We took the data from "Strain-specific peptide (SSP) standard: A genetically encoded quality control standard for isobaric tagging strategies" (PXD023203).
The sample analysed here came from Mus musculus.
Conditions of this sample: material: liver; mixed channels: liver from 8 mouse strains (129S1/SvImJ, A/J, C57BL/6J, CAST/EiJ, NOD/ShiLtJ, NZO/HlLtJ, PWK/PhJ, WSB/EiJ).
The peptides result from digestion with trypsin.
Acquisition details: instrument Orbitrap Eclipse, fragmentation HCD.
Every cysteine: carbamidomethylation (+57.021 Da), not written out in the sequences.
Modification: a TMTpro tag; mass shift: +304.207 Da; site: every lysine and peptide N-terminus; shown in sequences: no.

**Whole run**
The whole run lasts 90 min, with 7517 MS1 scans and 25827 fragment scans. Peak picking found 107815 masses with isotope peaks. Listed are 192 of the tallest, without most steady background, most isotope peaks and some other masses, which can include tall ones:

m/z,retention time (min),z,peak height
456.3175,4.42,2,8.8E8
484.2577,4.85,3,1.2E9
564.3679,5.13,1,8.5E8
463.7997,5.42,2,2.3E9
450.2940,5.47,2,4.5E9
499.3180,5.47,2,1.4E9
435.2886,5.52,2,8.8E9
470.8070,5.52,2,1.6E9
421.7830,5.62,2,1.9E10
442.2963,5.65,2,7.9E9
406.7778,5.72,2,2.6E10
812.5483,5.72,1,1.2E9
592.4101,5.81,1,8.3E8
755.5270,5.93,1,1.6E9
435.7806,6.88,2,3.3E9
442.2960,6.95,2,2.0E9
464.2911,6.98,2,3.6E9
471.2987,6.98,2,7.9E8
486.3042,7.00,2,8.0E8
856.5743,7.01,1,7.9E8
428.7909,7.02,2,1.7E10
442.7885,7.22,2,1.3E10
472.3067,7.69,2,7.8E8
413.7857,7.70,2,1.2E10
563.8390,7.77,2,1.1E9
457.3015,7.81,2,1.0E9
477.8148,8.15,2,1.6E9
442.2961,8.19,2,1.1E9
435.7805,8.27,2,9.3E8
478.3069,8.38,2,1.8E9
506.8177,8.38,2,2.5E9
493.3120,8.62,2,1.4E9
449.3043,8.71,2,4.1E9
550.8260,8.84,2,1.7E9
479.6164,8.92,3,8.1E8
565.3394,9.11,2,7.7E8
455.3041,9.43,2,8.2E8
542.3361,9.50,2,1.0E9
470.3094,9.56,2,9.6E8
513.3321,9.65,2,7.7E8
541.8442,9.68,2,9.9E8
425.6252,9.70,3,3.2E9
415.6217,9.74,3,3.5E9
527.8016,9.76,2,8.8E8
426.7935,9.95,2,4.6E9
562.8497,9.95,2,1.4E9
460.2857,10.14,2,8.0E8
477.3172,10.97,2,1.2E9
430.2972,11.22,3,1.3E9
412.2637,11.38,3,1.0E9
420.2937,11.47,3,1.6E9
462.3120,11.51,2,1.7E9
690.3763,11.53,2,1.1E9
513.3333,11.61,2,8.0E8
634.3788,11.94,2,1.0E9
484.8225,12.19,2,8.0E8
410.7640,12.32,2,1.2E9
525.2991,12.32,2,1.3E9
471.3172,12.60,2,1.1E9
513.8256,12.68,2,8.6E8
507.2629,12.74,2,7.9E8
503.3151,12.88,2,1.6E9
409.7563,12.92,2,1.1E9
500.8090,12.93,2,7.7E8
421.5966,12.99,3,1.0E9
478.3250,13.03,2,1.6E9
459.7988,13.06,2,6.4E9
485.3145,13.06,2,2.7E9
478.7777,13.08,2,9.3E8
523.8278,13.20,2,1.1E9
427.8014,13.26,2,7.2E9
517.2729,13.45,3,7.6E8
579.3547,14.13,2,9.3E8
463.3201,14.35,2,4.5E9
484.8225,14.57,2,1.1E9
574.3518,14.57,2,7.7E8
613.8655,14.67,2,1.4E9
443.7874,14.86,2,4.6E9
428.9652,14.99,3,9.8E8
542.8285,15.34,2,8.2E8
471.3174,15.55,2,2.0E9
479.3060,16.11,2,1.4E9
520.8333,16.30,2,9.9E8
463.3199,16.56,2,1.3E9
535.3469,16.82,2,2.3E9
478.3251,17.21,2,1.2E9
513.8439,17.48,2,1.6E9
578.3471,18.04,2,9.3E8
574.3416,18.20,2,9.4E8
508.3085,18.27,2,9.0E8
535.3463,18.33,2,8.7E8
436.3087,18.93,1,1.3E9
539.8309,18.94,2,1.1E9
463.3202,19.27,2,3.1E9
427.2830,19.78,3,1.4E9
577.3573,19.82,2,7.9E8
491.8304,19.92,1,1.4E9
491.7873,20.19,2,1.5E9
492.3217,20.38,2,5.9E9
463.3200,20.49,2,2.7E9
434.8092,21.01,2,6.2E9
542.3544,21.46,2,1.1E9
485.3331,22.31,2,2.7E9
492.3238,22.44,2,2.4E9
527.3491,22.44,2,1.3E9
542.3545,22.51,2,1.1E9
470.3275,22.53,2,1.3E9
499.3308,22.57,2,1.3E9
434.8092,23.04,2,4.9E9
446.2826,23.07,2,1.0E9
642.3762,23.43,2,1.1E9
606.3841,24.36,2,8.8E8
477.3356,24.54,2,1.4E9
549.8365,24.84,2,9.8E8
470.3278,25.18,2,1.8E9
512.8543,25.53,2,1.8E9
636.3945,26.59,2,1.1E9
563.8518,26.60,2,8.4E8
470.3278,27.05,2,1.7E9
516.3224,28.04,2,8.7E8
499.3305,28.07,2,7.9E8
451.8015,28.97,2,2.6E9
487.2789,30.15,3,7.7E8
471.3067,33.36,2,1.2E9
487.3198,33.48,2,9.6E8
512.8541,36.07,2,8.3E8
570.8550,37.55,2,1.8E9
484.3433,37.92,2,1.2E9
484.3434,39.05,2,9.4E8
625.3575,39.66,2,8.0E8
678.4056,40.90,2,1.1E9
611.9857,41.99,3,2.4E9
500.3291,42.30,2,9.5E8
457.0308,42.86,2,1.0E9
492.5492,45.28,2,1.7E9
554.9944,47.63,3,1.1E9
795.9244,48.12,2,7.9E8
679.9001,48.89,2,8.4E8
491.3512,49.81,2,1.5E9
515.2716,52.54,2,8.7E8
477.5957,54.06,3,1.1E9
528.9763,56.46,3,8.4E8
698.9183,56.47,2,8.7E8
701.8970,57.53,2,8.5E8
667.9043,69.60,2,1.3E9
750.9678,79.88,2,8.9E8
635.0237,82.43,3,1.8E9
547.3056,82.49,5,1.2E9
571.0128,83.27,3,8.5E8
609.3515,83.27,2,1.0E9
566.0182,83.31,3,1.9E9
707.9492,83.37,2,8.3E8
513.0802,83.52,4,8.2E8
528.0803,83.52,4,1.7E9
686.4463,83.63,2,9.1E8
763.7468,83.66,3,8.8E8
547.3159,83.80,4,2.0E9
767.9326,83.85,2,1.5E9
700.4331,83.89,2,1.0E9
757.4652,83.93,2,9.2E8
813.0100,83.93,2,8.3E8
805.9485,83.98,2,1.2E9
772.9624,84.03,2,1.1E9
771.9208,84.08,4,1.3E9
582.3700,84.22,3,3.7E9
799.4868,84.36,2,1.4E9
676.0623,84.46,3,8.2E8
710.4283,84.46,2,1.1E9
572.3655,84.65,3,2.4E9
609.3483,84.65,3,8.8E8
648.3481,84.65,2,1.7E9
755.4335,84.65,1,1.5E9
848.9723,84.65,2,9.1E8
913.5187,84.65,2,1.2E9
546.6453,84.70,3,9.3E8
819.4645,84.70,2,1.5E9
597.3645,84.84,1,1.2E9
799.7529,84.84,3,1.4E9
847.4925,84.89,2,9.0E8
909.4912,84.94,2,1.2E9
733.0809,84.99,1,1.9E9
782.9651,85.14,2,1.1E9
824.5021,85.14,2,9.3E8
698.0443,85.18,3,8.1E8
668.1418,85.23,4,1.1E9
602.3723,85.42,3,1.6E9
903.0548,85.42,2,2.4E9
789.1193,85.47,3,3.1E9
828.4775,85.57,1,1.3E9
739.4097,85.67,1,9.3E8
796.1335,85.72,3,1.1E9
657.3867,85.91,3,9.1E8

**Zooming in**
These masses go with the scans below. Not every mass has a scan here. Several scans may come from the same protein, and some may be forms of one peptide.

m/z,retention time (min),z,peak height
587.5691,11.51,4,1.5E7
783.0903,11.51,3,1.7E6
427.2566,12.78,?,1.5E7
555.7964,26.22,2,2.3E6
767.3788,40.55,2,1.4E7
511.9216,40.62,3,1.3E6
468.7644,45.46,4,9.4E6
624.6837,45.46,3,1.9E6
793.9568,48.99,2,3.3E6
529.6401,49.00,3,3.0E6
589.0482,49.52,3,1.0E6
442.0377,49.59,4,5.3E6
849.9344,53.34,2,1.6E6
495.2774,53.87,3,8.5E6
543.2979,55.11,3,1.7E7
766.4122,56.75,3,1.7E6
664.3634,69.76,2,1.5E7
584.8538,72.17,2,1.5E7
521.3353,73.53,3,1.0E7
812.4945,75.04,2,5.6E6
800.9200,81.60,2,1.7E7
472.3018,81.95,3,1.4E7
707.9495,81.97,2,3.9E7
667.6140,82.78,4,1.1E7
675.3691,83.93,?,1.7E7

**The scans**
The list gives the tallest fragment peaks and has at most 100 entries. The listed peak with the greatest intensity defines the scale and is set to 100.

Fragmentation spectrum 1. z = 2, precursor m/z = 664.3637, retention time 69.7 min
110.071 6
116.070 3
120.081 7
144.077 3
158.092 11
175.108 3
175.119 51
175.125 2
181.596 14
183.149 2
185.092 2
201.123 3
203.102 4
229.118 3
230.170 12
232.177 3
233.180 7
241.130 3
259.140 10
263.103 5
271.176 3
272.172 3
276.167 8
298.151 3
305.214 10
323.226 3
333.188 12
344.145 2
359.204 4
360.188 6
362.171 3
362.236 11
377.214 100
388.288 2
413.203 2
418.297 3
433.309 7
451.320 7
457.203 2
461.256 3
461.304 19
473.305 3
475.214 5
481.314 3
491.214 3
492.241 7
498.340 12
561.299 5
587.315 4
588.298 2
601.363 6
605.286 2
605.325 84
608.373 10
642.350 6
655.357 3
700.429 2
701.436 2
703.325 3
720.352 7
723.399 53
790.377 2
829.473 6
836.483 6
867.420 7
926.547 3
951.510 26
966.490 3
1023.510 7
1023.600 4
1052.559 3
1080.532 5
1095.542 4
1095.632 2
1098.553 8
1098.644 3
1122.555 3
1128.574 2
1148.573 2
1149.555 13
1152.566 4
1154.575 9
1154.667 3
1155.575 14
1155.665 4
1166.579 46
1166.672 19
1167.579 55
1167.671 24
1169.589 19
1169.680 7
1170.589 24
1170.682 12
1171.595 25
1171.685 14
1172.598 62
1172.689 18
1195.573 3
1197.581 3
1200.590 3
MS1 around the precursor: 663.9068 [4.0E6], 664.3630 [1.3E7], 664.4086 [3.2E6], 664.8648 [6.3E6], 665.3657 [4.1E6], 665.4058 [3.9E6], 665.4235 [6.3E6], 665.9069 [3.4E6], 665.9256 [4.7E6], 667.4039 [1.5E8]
Best candidate: GVFDLDTTR
Posterior probability: 99%
Fragment ions:
y1 +R: 175.119
y2 +T: 276.167
y3 +T: 377.214
y4 +D: 492.241
y5 +L: 605.325
y6 +D: 720.352
y7 +F: 867.420
y8 +V: 966.490
b1 +G: 362.236
b2 +V: 461.304
b3 +F: 608.373
b4 +D: 723.399
b5 +L: 836.483
b6 +D: 951.510
b7 +T: 1052.559
y1-NH3: 158.092
y2-NH3: 259.140
y3-H2O: 359.204
y3-NH3: 360.188
y4-NH3: 475.214
y5-H2O: 587.315
y5-NH3: 588.298
y6-NH3: 703.325
a2: 433.309
p-H2O++: 655.357
internal TT-CO: 175.108
internal TT-H2O: 185.092
internal DL-CO: 201.123
internal TT: 203.102
internal DL: 229.118
internal FD: 263.103
internal DLD: 344.145
internal VFD: 362.171
internal FDLD: 491.214
imm(F): 120.081
tag ion: 305.214

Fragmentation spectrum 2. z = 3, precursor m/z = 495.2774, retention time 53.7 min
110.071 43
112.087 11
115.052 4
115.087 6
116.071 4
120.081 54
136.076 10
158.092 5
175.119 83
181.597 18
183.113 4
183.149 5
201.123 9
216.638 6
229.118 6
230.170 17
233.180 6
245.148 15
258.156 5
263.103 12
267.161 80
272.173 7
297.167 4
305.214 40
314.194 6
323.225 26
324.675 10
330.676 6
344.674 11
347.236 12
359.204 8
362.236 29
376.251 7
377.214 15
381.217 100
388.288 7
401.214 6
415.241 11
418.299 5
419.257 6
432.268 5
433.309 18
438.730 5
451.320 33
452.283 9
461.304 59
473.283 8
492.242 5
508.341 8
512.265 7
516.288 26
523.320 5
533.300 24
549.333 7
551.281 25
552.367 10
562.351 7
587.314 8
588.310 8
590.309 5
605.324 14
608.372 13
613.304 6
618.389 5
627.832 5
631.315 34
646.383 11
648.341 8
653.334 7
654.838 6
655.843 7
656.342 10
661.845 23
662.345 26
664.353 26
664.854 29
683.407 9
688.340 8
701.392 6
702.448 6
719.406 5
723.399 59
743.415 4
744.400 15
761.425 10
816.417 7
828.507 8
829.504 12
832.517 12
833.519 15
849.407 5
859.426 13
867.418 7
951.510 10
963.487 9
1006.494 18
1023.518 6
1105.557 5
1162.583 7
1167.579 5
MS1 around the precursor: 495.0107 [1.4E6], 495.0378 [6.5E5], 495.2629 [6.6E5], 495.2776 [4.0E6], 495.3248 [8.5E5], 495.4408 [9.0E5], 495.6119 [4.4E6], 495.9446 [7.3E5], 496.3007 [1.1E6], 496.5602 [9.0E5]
Relative to scan 1, this peptide measures about 156.10 Da heavier. Shared peaks include that scan's b1, b2, b3, b4, b6 and y1. Moved by the same mass: that scan's y2 to 432.268 (y3 here), y4 to 648.341 (y5 here), y5 to 761.425 (y6 here), y7 to 1023.518 (y8 here).
Best candidate: GVFDLDTTRR
Posterior probability: 99%
Fragment ions:
y1 +R: 175.119
y3 +TR: 432.268
y3++: 216.638
y4++ +T: 267.161
y5 +D: 648.341
y5++: 324.675
y6 +L: 761.425
y6++: 381.217
y7++ +D: 438.730
y8 +F: 1023.518
y8++: 512.265
b1 +G: 362.236
b2 +V: 461.304
b3 +F: 608.372
b4 +D: 723.399
b6 +LD: 951.510
y1-NH3: 158.092
y2-NH3: 314.194
y3-NH3: 415.241
y4-NH3: 516.288
y4-H2O++: 258.156
y5-NH3: 631.315
y6-H2O: 743.415
y6-NH3: 744.400
y7-NH3: 859.426
y8-NH3: 1006.494
y9-NH3: 1105.557
a2: 433.309
internal DL-CO: 201.123
internal DL: 229.118
internal FD: 263.103
internal TTR: 359.204
imm(R-NH3): 112.087
imm(F): 120.081
tag ion: 305.214

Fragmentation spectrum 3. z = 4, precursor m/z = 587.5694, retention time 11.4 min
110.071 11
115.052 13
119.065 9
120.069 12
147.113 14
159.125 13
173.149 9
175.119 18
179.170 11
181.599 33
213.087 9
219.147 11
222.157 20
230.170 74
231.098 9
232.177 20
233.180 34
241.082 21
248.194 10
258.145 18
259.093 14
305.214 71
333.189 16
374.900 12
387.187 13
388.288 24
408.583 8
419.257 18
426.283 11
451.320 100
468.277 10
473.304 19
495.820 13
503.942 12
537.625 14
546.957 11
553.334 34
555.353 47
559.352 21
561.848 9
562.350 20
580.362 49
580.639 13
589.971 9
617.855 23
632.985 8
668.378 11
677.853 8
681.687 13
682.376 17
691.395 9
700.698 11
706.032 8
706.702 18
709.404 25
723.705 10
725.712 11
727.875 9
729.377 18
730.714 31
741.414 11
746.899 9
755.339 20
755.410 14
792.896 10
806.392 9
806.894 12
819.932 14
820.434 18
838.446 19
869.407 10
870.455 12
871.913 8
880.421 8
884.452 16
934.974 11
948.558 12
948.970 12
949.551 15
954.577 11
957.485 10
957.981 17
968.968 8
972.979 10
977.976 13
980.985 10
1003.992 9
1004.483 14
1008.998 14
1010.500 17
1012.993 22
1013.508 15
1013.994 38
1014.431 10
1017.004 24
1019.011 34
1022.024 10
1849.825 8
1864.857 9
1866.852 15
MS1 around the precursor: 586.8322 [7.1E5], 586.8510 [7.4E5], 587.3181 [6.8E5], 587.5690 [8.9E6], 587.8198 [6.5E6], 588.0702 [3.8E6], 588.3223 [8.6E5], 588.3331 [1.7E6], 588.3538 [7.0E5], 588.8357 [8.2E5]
Best candidate: NKRDEEEEEEK
Posterior probability: 99%
Fragment ions:
y1 +K: 451.320
y2 +E: 580.362
y3 +E: 709.404
y4 +E: 838.446
b1 +N: 419.257
b2++ +K: 426.283
b4++ +RD: 561.848
b4+++: 374.900
b7++ +EEE: 755.410
b7+++: 503.942
b8++ +E: 819.932
b8+++: 546.957
b9++ +E: 884.452
b9+++: 589.971
b10++ +E: 948.970
b10+++: 632.985
y2-H2O: 562.350
y3-H2O: 691.395
y4-H2O: 820.434
b3-NH3++: 495.820
b4-NH3++: 553.334
b5-NH3++: 617.855
b6-NH3++: 682.376
b7-NH3++: 746.899
tag ion: 305.214

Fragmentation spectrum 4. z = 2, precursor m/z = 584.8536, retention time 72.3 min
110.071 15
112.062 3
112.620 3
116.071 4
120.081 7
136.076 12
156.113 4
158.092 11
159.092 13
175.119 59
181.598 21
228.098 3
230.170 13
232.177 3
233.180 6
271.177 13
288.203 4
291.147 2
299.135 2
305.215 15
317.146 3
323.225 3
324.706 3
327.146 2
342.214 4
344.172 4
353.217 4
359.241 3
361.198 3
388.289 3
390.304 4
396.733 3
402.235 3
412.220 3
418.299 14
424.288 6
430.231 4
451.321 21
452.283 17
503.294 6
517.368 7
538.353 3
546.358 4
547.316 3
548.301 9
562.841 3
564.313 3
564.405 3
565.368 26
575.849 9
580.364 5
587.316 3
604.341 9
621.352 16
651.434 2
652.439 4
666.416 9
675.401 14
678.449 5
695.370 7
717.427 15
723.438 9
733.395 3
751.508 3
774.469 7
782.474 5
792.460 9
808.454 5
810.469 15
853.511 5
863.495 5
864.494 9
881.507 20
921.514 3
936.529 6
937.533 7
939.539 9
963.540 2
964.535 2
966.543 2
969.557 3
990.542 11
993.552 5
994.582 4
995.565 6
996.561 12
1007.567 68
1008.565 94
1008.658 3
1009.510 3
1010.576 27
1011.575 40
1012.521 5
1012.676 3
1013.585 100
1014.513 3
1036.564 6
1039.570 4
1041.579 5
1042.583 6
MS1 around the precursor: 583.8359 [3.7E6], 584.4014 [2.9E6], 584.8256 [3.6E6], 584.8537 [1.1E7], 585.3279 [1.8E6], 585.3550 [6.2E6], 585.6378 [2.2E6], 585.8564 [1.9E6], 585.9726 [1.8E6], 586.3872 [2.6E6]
Best candidate: FLTGSALR
Posterior probability: 99%
Fragment ions:
y1 +R: 175.119
y2 +L: 288.203
y3 +A: 359.241
y5 +GS: 503.294
y6 +T: 604.341
y7 +L: 717.427
b1 +F: 452.283
b2 +L: 565.368
b3 +T: 666.416
b4 +G: 723.438
b5 +S: 810.469
b6 +A: 881.507
b7 +L: 994.582
y1-NH3: 158.092
y2-NH3: 271.177
y3-NH3: 342.214
y6-NH3: 587.316
b5-H2O: 792.460
b6-H2O: 863.495
a1: 424.288
a5: 782.474
a6: 853.511
p-H2O++: 575.849
internal TGSA: 317.146
imm(F): 120.081
tag ion: 305.215

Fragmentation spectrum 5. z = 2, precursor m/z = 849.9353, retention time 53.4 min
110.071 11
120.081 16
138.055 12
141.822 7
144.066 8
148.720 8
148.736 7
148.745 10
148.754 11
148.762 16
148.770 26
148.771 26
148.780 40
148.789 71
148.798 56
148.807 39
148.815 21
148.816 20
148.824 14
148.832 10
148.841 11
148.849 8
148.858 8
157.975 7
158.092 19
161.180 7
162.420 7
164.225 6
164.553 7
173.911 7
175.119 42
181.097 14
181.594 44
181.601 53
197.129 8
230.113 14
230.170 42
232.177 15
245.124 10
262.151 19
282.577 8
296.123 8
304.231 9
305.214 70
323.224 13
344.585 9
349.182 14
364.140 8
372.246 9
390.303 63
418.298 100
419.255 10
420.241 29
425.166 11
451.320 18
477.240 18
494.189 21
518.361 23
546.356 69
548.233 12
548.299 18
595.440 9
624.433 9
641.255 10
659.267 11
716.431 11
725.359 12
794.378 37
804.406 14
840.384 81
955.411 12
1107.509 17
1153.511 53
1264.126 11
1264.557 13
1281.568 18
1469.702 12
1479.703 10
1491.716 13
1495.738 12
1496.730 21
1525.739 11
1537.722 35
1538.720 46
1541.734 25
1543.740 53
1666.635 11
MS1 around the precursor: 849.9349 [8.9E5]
Best candidate: LQPTDDFTQSSR
Posterior probability: 99%
Fragment ions:
y1 +R: 175.119
y2 +S: 262.151
y3 +S: 349.182
y4 +Q: 477.240
y6 +FT: 725.359
y7 +D: 840.384
y8 +D: 955.411
y10 +PT: 1153.511
y11 +Q: 1281.568
b1 +L: 418.298
b2 +Q: 546.356
y1-NH3: 158.092
y2-NH3: 245.124
a1: 390.303
a2: 518.361
imm(F): 120.081
tag ion: 305.214

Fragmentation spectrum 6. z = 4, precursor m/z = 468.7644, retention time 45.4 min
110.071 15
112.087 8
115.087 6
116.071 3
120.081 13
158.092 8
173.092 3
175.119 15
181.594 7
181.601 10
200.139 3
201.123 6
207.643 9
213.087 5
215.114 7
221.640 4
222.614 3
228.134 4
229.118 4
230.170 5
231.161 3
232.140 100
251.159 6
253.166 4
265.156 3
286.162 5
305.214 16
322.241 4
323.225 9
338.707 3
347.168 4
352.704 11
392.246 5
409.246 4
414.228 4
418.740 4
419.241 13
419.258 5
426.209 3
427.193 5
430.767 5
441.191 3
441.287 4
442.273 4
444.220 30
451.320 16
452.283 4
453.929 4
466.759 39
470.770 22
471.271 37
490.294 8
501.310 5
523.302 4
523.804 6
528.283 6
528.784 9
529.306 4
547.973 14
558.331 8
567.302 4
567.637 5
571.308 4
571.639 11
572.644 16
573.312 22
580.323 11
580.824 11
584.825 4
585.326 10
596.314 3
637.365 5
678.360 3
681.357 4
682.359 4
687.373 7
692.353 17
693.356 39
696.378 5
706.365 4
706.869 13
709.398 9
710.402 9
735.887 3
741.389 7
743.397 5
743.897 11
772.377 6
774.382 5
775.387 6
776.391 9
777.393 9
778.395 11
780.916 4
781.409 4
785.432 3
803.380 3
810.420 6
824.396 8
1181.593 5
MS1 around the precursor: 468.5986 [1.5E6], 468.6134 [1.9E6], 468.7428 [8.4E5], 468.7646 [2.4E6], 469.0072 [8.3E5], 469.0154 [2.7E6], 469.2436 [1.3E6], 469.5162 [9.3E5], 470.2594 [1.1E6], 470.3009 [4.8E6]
Best candidate: RGGELDINLRPDGR
Posterior probability: 99%
Fragment ions:
y1 +R: 175.119
y2 +G: 232.140
y3 +D: 347.168
y4 +P: 444.220
y4++: 222.614
y7++ +NLR: 414.228
y8++ +I: 470.770
y9++ +D: 528.283
y10++ +L: 584.825
y13++ +GGE: 706.365
b1++ +R: 231.161
b4++ +GGE: 352.704
b5++ +L: 409.246
b6++ +D: 466.759
b7++ +I: 523.302
b8++ +N: 580.323
y1-NH3: 158.092
y2-NH3: 215.114
y4-H2O: 426.209
y4-NH3: 427.193
y6-NH3: 696.378
y7-NH3: 810.420
b2-NH3: 501.310
b2-NH3++: 251.159
b3-NH3: 558.331
b4-NH3: 687.373
imm(R-NH3): 112.087
tag ion: 305.214
b8++ M+1: 580.824

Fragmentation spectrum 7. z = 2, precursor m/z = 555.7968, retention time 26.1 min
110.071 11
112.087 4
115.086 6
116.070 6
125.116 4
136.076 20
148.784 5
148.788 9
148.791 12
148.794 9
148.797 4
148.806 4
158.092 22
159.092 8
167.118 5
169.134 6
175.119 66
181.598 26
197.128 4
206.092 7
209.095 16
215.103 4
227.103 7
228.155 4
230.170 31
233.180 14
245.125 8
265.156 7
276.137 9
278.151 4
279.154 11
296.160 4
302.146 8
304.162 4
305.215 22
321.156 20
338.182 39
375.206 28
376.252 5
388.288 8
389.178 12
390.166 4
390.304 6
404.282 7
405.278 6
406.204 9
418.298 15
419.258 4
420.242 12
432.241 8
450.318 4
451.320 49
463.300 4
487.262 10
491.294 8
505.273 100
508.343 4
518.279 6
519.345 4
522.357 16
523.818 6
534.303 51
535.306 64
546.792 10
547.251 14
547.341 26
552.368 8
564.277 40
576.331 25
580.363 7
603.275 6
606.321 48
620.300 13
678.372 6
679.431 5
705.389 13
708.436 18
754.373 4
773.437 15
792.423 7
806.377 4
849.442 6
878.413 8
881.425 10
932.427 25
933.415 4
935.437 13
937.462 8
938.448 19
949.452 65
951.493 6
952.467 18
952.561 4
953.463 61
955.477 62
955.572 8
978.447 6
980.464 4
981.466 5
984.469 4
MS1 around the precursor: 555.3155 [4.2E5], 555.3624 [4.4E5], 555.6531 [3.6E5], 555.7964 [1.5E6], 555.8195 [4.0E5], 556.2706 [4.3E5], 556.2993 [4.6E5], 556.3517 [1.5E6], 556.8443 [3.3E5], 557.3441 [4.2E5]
Best candidate: WDVSGSR
Posterior probability: 99%
Fragment ions:
y1 +R: 175.119
y4 +SGS: 406.204
y5 +V: 505.273
y6 +D: 620.300
b1 +W: 491.294
b2 +D: 606.321
b3 +V: 705.389
b4 +S: 792.423
b5 +G: 849.442
y1-NH3: 158.092
y2-NH3: 245.125
y3-NH3: 302.146
y4-NH3: 389.178
y5-H2O: 487.262
y6-NH3: 603.275
a1: 463.300
p-H2O++: 546.792
imm(R-NH3): 112.087
imm(W): 159.092
tag ion: 305.215

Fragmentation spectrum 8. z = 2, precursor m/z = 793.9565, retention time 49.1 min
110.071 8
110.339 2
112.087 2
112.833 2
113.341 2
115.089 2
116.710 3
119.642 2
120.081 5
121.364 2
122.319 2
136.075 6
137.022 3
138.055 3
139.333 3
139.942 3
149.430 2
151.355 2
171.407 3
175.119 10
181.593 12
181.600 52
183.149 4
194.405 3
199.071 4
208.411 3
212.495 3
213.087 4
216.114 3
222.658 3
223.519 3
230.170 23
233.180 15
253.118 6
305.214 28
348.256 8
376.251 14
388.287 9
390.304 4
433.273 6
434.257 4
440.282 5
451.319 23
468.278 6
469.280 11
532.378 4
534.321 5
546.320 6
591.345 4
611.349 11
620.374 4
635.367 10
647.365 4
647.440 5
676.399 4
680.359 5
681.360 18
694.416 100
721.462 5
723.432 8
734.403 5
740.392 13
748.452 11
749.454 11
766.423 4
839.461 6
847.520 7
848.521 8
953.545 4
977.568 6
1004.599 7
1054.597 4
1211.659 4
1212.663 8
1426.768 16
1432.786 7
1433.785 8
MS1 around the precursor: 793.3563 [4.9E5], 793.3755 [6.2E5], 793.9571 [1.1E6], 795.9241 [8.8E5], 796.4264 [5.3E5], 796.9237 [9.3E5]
Best candidate: AGTTLVECK
Posterior probability: 99%
Fragment ions:
y1 +K: 451.319
y2 +C: 611.349
y3 +E: 740.392
y4 +V: 839.461
y8: 1211.659
b1 +A: 376.251
b2 +G: 433.273
b3 +T: 534.321
b4 +T: 635.367
b5 +L: 748.452
b6 +V: 847.520
a1: 348.256
tag ion: 305.214

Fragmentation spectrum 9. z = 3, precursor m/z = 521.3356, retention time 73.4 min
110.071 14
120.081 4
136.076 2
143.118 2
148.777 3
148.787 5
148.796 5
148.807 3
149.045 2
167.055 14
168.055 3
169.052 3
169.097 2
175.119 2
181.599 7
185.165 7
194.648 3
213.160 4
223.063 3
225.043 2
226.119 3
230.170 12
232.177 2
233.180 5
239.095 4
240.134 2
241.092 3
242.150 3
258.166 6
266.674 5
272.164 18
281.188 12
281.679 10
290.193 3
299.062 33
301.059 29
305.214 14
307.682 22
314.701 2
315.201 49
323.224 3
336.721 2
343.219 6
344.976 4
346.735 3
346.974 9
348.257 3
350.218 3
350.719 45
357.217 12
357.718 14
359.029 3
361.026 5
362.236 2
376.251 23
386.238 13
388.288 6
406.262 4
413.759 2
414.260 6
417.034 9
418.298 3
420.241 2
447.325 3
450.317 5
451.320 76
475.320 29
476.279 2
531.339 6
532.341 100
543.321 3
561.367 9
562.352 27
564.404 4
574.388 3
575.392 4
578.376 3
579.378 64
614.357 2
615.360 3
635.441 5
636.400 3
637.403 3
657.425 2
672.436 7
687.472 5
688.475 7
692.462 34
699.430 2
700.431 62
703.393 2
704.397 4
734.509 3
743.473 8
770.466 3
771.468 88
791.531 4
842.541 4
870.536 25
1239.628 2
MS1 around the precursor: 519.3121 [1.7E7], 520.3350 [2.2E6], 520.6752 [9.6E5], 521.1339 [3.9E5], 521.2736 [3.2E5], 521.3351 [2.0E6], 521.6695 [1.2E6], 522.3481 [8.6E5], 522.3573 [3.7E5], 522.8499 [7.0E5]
Best candidate: AVGPAAVIQK
Posterior probability: 99%
Fragment ions:
y1 +K: 451.320
y2 +Q: 579.378
y2++: 290.193
y3 +I: 692.462
y3++: 346.735
y4 +V: 791.531
b1 +A: 376.251
b2 +V: 475.320
b3 +G: 532.341
b5 +PA: 700.431
b6 +A: 771.468
b7 +V: 870.536
y2-H2O: 561.367
y2-NH3: 562.352
y2-NH3++: 281.679
a1: 348.257
a2: 447.325
a5: 672.436
a6: 743.473
a7: 842.541
internal PA: 169.097
internal VI-CO: 185.165
internal VI: 213.160
internal GPA: 226.119
internal PAA: 240.134
internal IQ: 242.150
tag ion: 305.214

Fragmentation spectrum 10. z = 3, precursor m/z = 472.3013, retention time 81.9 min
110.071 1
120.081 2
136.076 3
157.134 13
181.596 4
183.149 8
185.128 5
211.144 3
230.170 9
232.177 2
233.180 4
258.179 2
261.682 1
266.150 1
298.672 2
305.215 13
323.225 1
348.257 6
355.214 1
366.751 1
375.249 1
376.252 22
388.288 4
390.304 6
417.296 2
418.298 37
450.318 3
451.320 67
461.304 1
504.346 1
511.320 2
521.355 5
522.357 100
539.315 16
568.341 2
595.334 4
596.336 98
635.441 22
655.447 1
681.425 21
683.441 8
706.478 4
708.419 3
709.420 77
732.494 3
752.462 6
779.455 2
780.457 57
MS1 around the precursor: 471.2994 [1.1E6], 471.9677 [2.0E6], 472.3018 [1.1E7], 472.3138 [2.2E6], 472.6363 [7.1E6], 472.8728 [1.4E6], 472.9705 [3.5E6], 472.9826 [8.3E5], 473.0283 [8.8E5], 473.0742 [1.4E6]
Best candidate: AYGLALAK
Posterior probability: 99%
Fragment ions:
y1 +K: 451.320
y2 +A: 522.357
y2++: 261.682
y3 +L: 635.441
y4 +A: 706.478
b1 +A: 376.252
b2 +Y: 539.315
b3 +G: 596.336
b4 +L: 709.420
b5 +A: 780.457
y2-H2O: 504.346
a1: 348.257
a2: 511.320
a3: 568.341
a4: 681.425
a5: 752.462
internal LA-CO: 157.134
internal LA: 185.128
imm(Y): 136.076
tag ion: 305.215

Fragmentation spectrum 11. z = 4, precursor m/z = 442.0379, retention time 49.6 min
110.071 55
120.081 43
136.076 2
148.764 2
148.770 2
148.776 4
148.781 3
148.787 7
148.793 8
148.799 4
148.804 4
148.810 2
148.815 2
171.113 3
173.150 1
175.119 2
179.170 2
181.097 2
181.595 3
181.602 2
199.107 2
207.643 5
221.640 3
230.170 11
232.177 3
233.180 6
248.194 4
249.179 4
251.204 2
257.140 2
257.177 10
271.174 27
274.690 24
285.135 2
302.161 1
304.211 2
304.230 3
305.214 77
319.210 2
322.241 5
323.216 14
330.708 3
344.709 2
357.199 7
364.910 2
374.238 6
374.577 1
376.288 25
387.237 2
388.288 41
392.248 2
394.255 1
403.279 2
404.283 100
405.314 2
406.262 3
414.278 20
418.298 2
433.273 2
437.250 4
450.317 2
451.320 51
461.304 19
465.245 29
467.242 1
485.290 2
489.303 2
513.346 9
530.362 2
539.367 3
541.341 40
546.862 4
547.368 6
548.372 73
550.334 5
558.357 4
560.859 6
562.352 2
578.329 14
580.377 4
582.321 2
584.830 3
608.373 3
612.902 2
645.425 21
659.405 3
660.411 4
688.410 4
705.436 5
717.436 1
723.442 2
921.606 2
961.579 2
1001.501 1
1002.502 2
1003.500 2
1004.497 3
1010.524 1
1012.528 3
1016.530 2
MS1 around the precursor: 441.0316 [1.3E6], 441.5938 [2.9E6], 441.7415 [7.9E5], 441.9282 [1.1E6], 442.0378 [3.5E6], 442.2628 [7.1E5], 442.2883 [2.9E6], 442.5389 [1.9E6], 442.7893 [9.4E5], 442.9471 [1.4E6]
Best candidate: VHFKPPK
Posterior probability: 99%
Fragment ions:
y1 +K: 451.320
y2 +P: 548.372
y2++: 274.690
y3 +P: 645.425
y3++: 323.216
y4++ +K: 539.367
y5++ +F: 612.902
b1 +V: 404.283
b2 +H: 541.341
b2++: 271.174
b3 +F: 688.410
b3++: 344.709
b4++ +K: 560.859
b4+++: 374.238
y2-H2O: 530.362
a1: 376.288
a2: 513.346
a3: 660.411
internal HF-CO: 257.140
internal HF: 285.135
internal FK: 580.377
internal HFK: 717.436
imm(H): 110.071
imm(F): 120.081
tag ion: 305.214

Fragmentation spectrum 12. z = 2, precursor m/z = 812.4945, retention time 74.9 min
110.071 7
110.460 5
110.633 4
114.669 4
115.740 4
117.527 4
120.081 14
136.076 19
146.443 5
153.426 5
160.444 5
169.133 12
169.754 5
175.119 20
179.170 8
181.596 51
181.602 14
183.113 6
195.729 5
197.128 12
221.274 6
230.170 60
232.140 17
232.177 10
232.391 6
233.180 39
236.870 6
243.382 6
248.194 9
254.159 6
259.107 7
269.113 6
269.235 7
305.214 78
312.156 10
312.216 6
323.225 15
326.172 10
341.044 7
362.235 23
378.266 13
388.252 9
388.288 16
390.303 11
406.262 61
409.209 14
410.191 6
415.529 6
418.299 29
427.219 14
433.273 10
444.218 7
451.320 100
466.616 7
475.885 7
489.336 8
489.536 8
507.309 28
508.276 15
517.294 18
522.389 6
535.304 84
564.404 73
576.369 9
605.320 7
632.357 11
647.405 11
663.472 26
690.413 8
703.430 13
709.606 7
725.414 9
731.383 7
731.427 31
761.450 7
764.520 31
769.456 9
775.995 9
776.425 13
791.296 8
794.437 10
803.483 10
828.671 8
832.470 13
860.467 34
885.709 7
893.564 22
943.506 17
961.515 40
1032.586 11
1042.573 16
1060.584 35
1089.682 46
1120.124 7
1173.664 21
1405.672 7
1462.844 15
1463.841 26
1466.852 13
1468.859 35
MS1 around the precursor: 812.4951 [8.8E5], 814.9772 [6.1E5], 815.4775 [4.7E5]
Best candidate: TEPVETVLK
Posterior probability: 99%
Fragment ions:
y1 +K: 451.320
y2 +L: 564.404
y3 +V: 663.472
y4 +T: 764.520
y5 +E: 893.564
y7 +PV: 1089.682
b1 +T: 406.262
b2 +E: 535.304
b3 +P: 632.357
b4 +V: 731.427
b5 +E: 860.467
b6 +T: 961.515
b7 +V: 1060.584
b8 +L: 1173.664
b2-H2O: 517.294
b6-H2O: 943.506
b7-H2O: 1042.573
a1: 378.266
a2: 507.309
a4: 703.430
a5: 832.470
a7: 1032.586
p-H2O++: 803.483
internal PV-CO: 169.133
internal PV: 197.128
internal EPV: 326.172
internal PVET: 427.219
tag ion: 305.214

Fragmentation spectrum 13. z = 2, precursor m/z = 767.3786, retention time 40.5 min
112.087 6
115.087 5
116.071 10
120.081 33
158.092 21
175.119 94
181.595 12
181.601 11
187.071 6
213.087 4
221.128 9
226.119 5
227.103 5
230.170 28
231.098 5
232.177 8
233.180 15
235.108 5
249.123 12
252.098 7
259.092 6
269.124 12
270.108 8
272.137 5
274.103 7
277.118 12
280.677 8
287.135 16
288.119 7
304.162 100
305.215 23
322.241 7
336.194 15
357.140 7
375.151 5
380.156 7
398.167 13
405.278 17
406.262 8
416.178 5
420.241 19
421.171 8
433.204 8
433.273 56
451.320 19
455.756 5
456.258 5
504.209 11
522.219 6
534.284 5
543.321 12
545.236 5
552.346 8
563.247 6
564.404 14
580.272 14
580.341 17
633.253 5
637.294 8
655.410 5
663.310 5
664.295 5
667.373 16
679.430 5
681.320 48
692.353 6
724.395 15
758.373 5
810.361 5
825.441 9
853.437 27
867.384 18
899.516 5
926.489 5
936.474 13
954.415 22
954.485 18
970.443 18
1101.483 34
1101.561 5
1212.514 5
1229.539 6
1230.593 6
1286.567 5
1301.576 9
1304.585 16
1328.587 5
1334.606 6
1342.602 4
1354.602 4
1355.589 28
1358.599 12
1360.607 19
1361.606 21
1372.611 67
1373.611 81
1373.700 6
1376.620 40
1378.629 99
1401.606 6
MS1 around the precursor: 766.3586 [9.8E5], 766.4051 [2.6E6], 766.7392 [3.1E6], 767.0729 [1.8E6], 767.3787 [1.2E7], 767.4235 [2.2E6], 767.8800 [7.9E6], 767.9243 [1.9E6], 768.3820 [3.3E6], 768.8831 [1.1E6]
Best candidate: QFSGETFEER
Posterior probability: 99%
Fragment ions:
y1 +R: 175.119
y2 +E: 304.162
y3 +E: 433.204
y4 +F: 580.272
y5 +T: 681.320
y6 +E: 810.361
y7 +G: 867.384
y8 +S: 954.415
y9 +F: 1101.483
b1 +Q: 433.273
b2 +F: 580.341
b3 +S: 667.373
b4 +G: 724.395
b5 +E: 853.437
b6 +T: 954.485
b7 +F: 1101.561
b8 +E: 1230.593
y1-NH3: 158.092
y2-NH3: 287.135
y3-NH3: 416.178
y4-NH3: 563.247
y5-H2O: 663.310
y5-NH3: 664.295
b6-H2O: 936.474
b9-NH3: 1342.602
a1: 405.278
a2: 552.346
a5: 825.441
a6: 926.489
p-H2O++: 758.373
internal GE: 187.071
internal ET-H2O: 213.087
internal TF-CO: 221.128
internal ET: 231.098
internal FS: 235.108
internal TF: 249.123
internal EE: 259.092
internal GET-H2O: 270.108
internal SGE: 274.103
internal FE: 277.118
internal GET: 288.119
internal SGET: 375.151
internal FSGE: 421.171
imm(R-NH3): 112.087
imm(F): 120.081
tag ion: 305.215

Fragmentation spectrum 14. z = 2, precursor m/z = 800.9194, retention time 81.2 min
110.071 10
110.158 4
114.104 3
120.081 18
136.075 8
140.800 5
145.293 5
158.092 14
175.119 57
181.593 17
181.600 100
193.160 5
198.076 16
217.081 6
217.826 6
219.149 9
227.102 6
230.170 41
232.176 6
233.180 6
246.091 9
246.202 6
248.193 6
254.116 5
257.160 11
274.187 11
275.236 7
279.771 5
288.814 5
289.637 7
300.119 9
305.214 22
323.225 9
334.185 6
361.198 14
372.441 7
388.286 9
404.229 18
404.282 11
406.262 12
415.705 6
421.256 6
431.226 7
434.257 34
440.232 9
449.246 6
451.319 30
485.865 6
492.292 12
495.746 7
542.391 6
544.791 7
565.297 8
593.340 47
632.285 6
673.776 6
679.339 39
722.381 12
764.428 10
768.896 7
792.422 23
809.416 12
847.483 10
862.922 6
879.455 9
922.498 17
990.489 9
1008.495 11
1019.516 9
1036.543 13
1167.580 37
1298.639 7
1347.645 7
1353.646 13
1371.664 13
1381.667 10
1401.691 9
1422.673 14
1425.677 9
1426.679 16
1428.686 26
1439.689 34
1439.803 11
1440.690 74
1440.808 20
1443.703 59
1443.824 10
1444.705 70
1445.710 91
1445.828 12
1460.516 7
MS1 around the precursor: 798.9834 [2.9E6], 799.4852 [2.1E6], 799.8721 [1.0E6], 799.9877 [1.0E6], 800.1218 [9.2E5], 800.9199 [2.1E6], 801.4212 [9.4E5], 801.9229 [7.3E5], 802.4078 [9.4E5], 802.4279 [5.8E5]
Best candidate: EMNLSETAFVR
Posterior probability: 99%
Fragment ions:
y1 +R: 175.119
y2 +V: 274.187
y3 +F: 421.256
y4 +A: 492.292
y5 +T: 593.340
y6 +E: 722.381
y7 +S: 809.416
y8 +L: 922.498
y9 +N: 1036.543
y10 +M: 1167.580
b1 +E: 434.257
b2 +M: 565.297
b3 +N: 679.339
b4 +L: 792.422
b5 +S: 879.455
b6 +E: 1008.495
y1-NH3: 158.092
y2-NH3: 257.160
y3-NH3: 404.229
y9-NH3: 1019.516
b6-H2O: 990.489
a1: 406.262
a4: 764.428
imm(F): 120.081
tag ion: 305.214

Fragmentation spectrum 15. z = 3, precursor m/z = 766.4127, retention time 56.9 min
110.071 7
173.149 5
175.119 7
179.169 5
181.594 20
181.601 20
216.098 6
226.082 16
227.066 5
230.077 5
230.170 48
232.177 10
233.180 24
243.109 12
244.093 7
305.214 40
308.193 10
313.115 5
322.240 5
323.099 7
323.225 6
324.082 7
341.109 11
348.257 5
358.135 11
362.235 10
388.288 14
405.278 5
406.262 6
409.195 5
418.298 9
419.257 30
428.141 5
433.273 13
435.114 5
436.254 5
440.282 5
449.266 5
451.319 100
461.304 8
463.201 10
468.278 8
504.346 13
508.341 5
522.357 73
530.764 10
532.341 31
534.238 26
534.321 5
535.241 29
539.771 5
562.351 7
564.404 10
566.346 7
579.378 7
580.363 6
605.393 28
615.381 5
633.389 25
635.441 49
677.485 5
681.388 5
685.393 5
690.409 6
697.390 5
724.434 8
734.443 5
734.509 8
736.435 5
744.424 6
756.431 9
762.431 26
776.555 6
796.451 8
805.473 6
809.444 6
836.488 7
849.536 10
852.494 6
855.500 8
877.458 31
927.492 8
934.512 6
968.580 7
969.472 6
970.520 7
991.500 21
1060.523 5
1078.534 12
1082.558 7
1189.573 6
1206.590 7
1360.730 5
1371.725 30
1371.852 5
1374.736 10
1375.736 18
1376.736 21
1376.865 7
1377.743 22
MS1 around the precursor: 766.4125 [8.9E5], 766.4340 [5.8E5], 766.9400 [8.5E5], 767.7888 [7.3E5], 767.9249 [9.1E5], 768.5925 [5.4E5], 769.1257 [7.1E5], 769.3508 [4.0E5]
Best candidate: NLTEDNSQNQDVIAK
Posterior probability: 99%
Fragment ions:
y1 +K: 451.319
y2 +A: 522.357
y3 +I: 635.441
y4 +V: 734.509
y5 +D: 849.536
b1 +N: 419.257
b2 +L: 532.341
b3 +T: 633.389
b4 +E: 762.431
b5 +D: 877.458
b6 +N: 991.500
b7 +S: 1078.534
b8 +Q: 1206.590
b3-H2O: 615.381
b4-H2O: 744.424
b7-H2O: 1060.523
b8-NH3: 1189.573
a2: 504.346
a3: 605.393
internal NQD: 358.135
tag ion: 305.214

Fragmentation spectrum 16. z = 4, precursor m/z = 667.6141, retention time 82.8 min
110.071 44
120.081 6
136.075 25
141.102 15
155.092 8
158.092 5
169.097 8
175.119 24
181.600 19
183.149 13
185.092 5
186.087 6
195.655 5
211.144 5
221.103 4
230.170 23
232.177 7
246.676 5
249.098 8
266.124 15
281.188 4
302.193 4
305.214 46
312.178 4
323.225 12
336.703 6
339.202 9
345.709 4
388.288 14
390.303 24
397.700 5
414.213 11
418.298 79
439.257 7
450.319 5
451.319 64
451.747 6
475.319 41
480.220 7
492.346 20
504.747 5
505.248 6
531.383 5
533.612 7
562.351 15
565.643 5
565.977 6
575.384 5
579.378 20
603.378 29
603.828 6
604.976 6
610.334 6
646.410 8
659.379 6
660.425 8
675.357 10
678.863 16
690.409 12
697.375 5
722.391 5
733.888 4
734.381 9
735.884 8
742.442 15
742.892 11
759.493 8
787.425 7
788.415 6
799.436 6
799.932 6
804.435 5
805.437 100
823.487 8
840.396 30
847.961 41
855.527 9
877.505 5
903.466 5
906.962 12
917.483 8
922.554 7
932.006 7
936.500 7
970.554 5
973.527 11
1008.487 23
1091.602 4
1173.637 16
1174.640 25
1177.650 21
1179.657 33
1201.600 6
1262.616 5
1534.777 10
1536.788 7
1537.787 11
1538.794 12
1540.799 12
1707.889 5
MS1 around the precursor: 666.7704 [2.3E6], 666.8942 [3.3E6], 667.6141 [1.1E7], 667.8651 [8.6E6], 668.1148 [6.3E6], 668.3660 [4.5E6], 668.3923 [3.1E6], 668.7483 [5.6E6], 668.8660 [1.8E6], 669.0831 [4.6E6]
Best candidate: LGQSDPAPLQHQVDIYQK and a sodium ion in place of a proton (+21.982 Da), position not fixed by the fragments
Posterior probability: 90%
Fragment ions:
y1 +K: 451.319
y2 +Q: 579.378
y3 +Y: 742.442
y4 +I: 855.527
y6 +VD(na): 1091.602
y7++ +Q: 610.334
y8++ +H: 678.863
y9++ +Q: 742.892
y10++ +L: 799.436
y11++ +P: 847.961
y11+++: 565.643
y13++ +PA: 932.006
b1 +L: 418.298
b2 +G: 475.319
b3 +Q: 603.378
b4 +S: 690.409
b5 +D: 805.437
b7 +PA: 973.527
b14++: 906.962
y2-NH3: 562.351
y9-H2O++: 733.888
y9-NH3++: 734.381
b5-H2O: 787.425
b5-NH3: 788.415
a1: 390.303
a3: 575.384
internal PA-CO: 141.102
internal GQ-CO: 158.092
internal PA: 169.097
internal PL-CO: 183.149
internal GQ: 186.087
internal PL: 211.144
internal QH: 266.124
internal PLQ: 339.202
imm(H): 110.071
imm(Y): 136.075
tag ion: 305.214
y11+++ M+1: 565.977
y10++ M+1: 799.932

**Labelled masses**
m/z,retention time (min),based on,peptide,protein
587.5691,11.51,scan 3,NKRDEEEEEEK,Canx
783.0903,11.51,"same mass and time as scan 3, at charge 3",NKRDEEEEEEK,Canx
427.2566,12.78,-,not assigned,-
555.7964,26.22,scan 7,WDVSGSR,a variant or close relative of Eprs1
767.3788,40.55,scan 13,QFSGETFEER,Amdhd1
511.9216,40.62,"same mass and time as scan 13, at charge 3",QFSGETFEER,Amdhd1
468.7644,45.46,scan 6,RGGELDINLRPDGR,Pbld2
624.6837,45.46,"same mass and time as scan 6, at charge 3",RGGELDINLRPDGR,Pbld2
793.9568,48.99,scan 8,AGTTLVECK,Amdhd1
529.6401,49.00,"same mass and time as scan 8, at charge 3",AGTTLVECK,Amdhd1
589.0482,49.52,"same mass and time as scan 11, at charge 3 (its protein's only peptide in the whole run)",VHFKPPK,Mix23 (rests on one peptide)
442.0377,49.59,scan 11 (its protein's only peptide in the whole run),VHFKPPK,Mix23 (rests on one peptide)
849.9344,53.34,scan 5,LQPTDDFTQSSR,Pbld2
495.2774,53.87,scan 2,GVFDLDTTRR,Amdhd1
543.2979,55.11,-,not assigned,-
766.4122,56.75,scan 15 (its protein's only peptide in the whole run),NLTEDNSQNQDVIAK,Atxn10 (rests on one peptide)
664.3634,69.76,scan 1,GVFDLDTTR,Amdhd1
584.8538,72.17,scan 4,FLTGSALR,Amdhd1
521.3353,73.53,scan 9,AVGPAAVIQK,Amdhd1
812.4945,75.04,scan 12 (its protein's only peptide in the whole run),TEPVETVLK,Ptgr3 (rests on one peptide)
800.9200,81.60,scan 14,EMNLSETAFVR,Pbld2
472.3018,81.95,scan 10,AYGLALAK,Tkt (or a close relative)
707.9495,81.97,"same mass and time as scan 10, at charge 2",AYGLALAK,Tkt (or a close relative)
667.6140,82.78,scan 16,LGQSDPAPLQHQVDIYQK with a sodium ion in place of a proton (+21.982 Da); the site is not settled,Tkt
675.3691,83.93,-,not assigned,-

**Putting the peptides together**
- Scans 1, 2, 4, 8, 9 and 13: 6 peptides of Probable imidazolonepropionase (Amdhd1, Q9DBA8). These scans cover residues 25-32, 52-71, 148-156 and 236-245 of its 426 residues.
- Scans 5, 6 and 14: 3 peptides of Phenazine biosynthesis-like domain-containing protein 2 (Pbld2, Q9CXN7). These scans cover residues 41-51, 53-64 and 258-271 of its 288 residues.
- Scans 10 and 16: 2 peptides of Transketolase (Tkt, P40142). These scans cover residues 187-204 and 320-327 of its 623 residues. 1 of the peptides could also come from a close relative.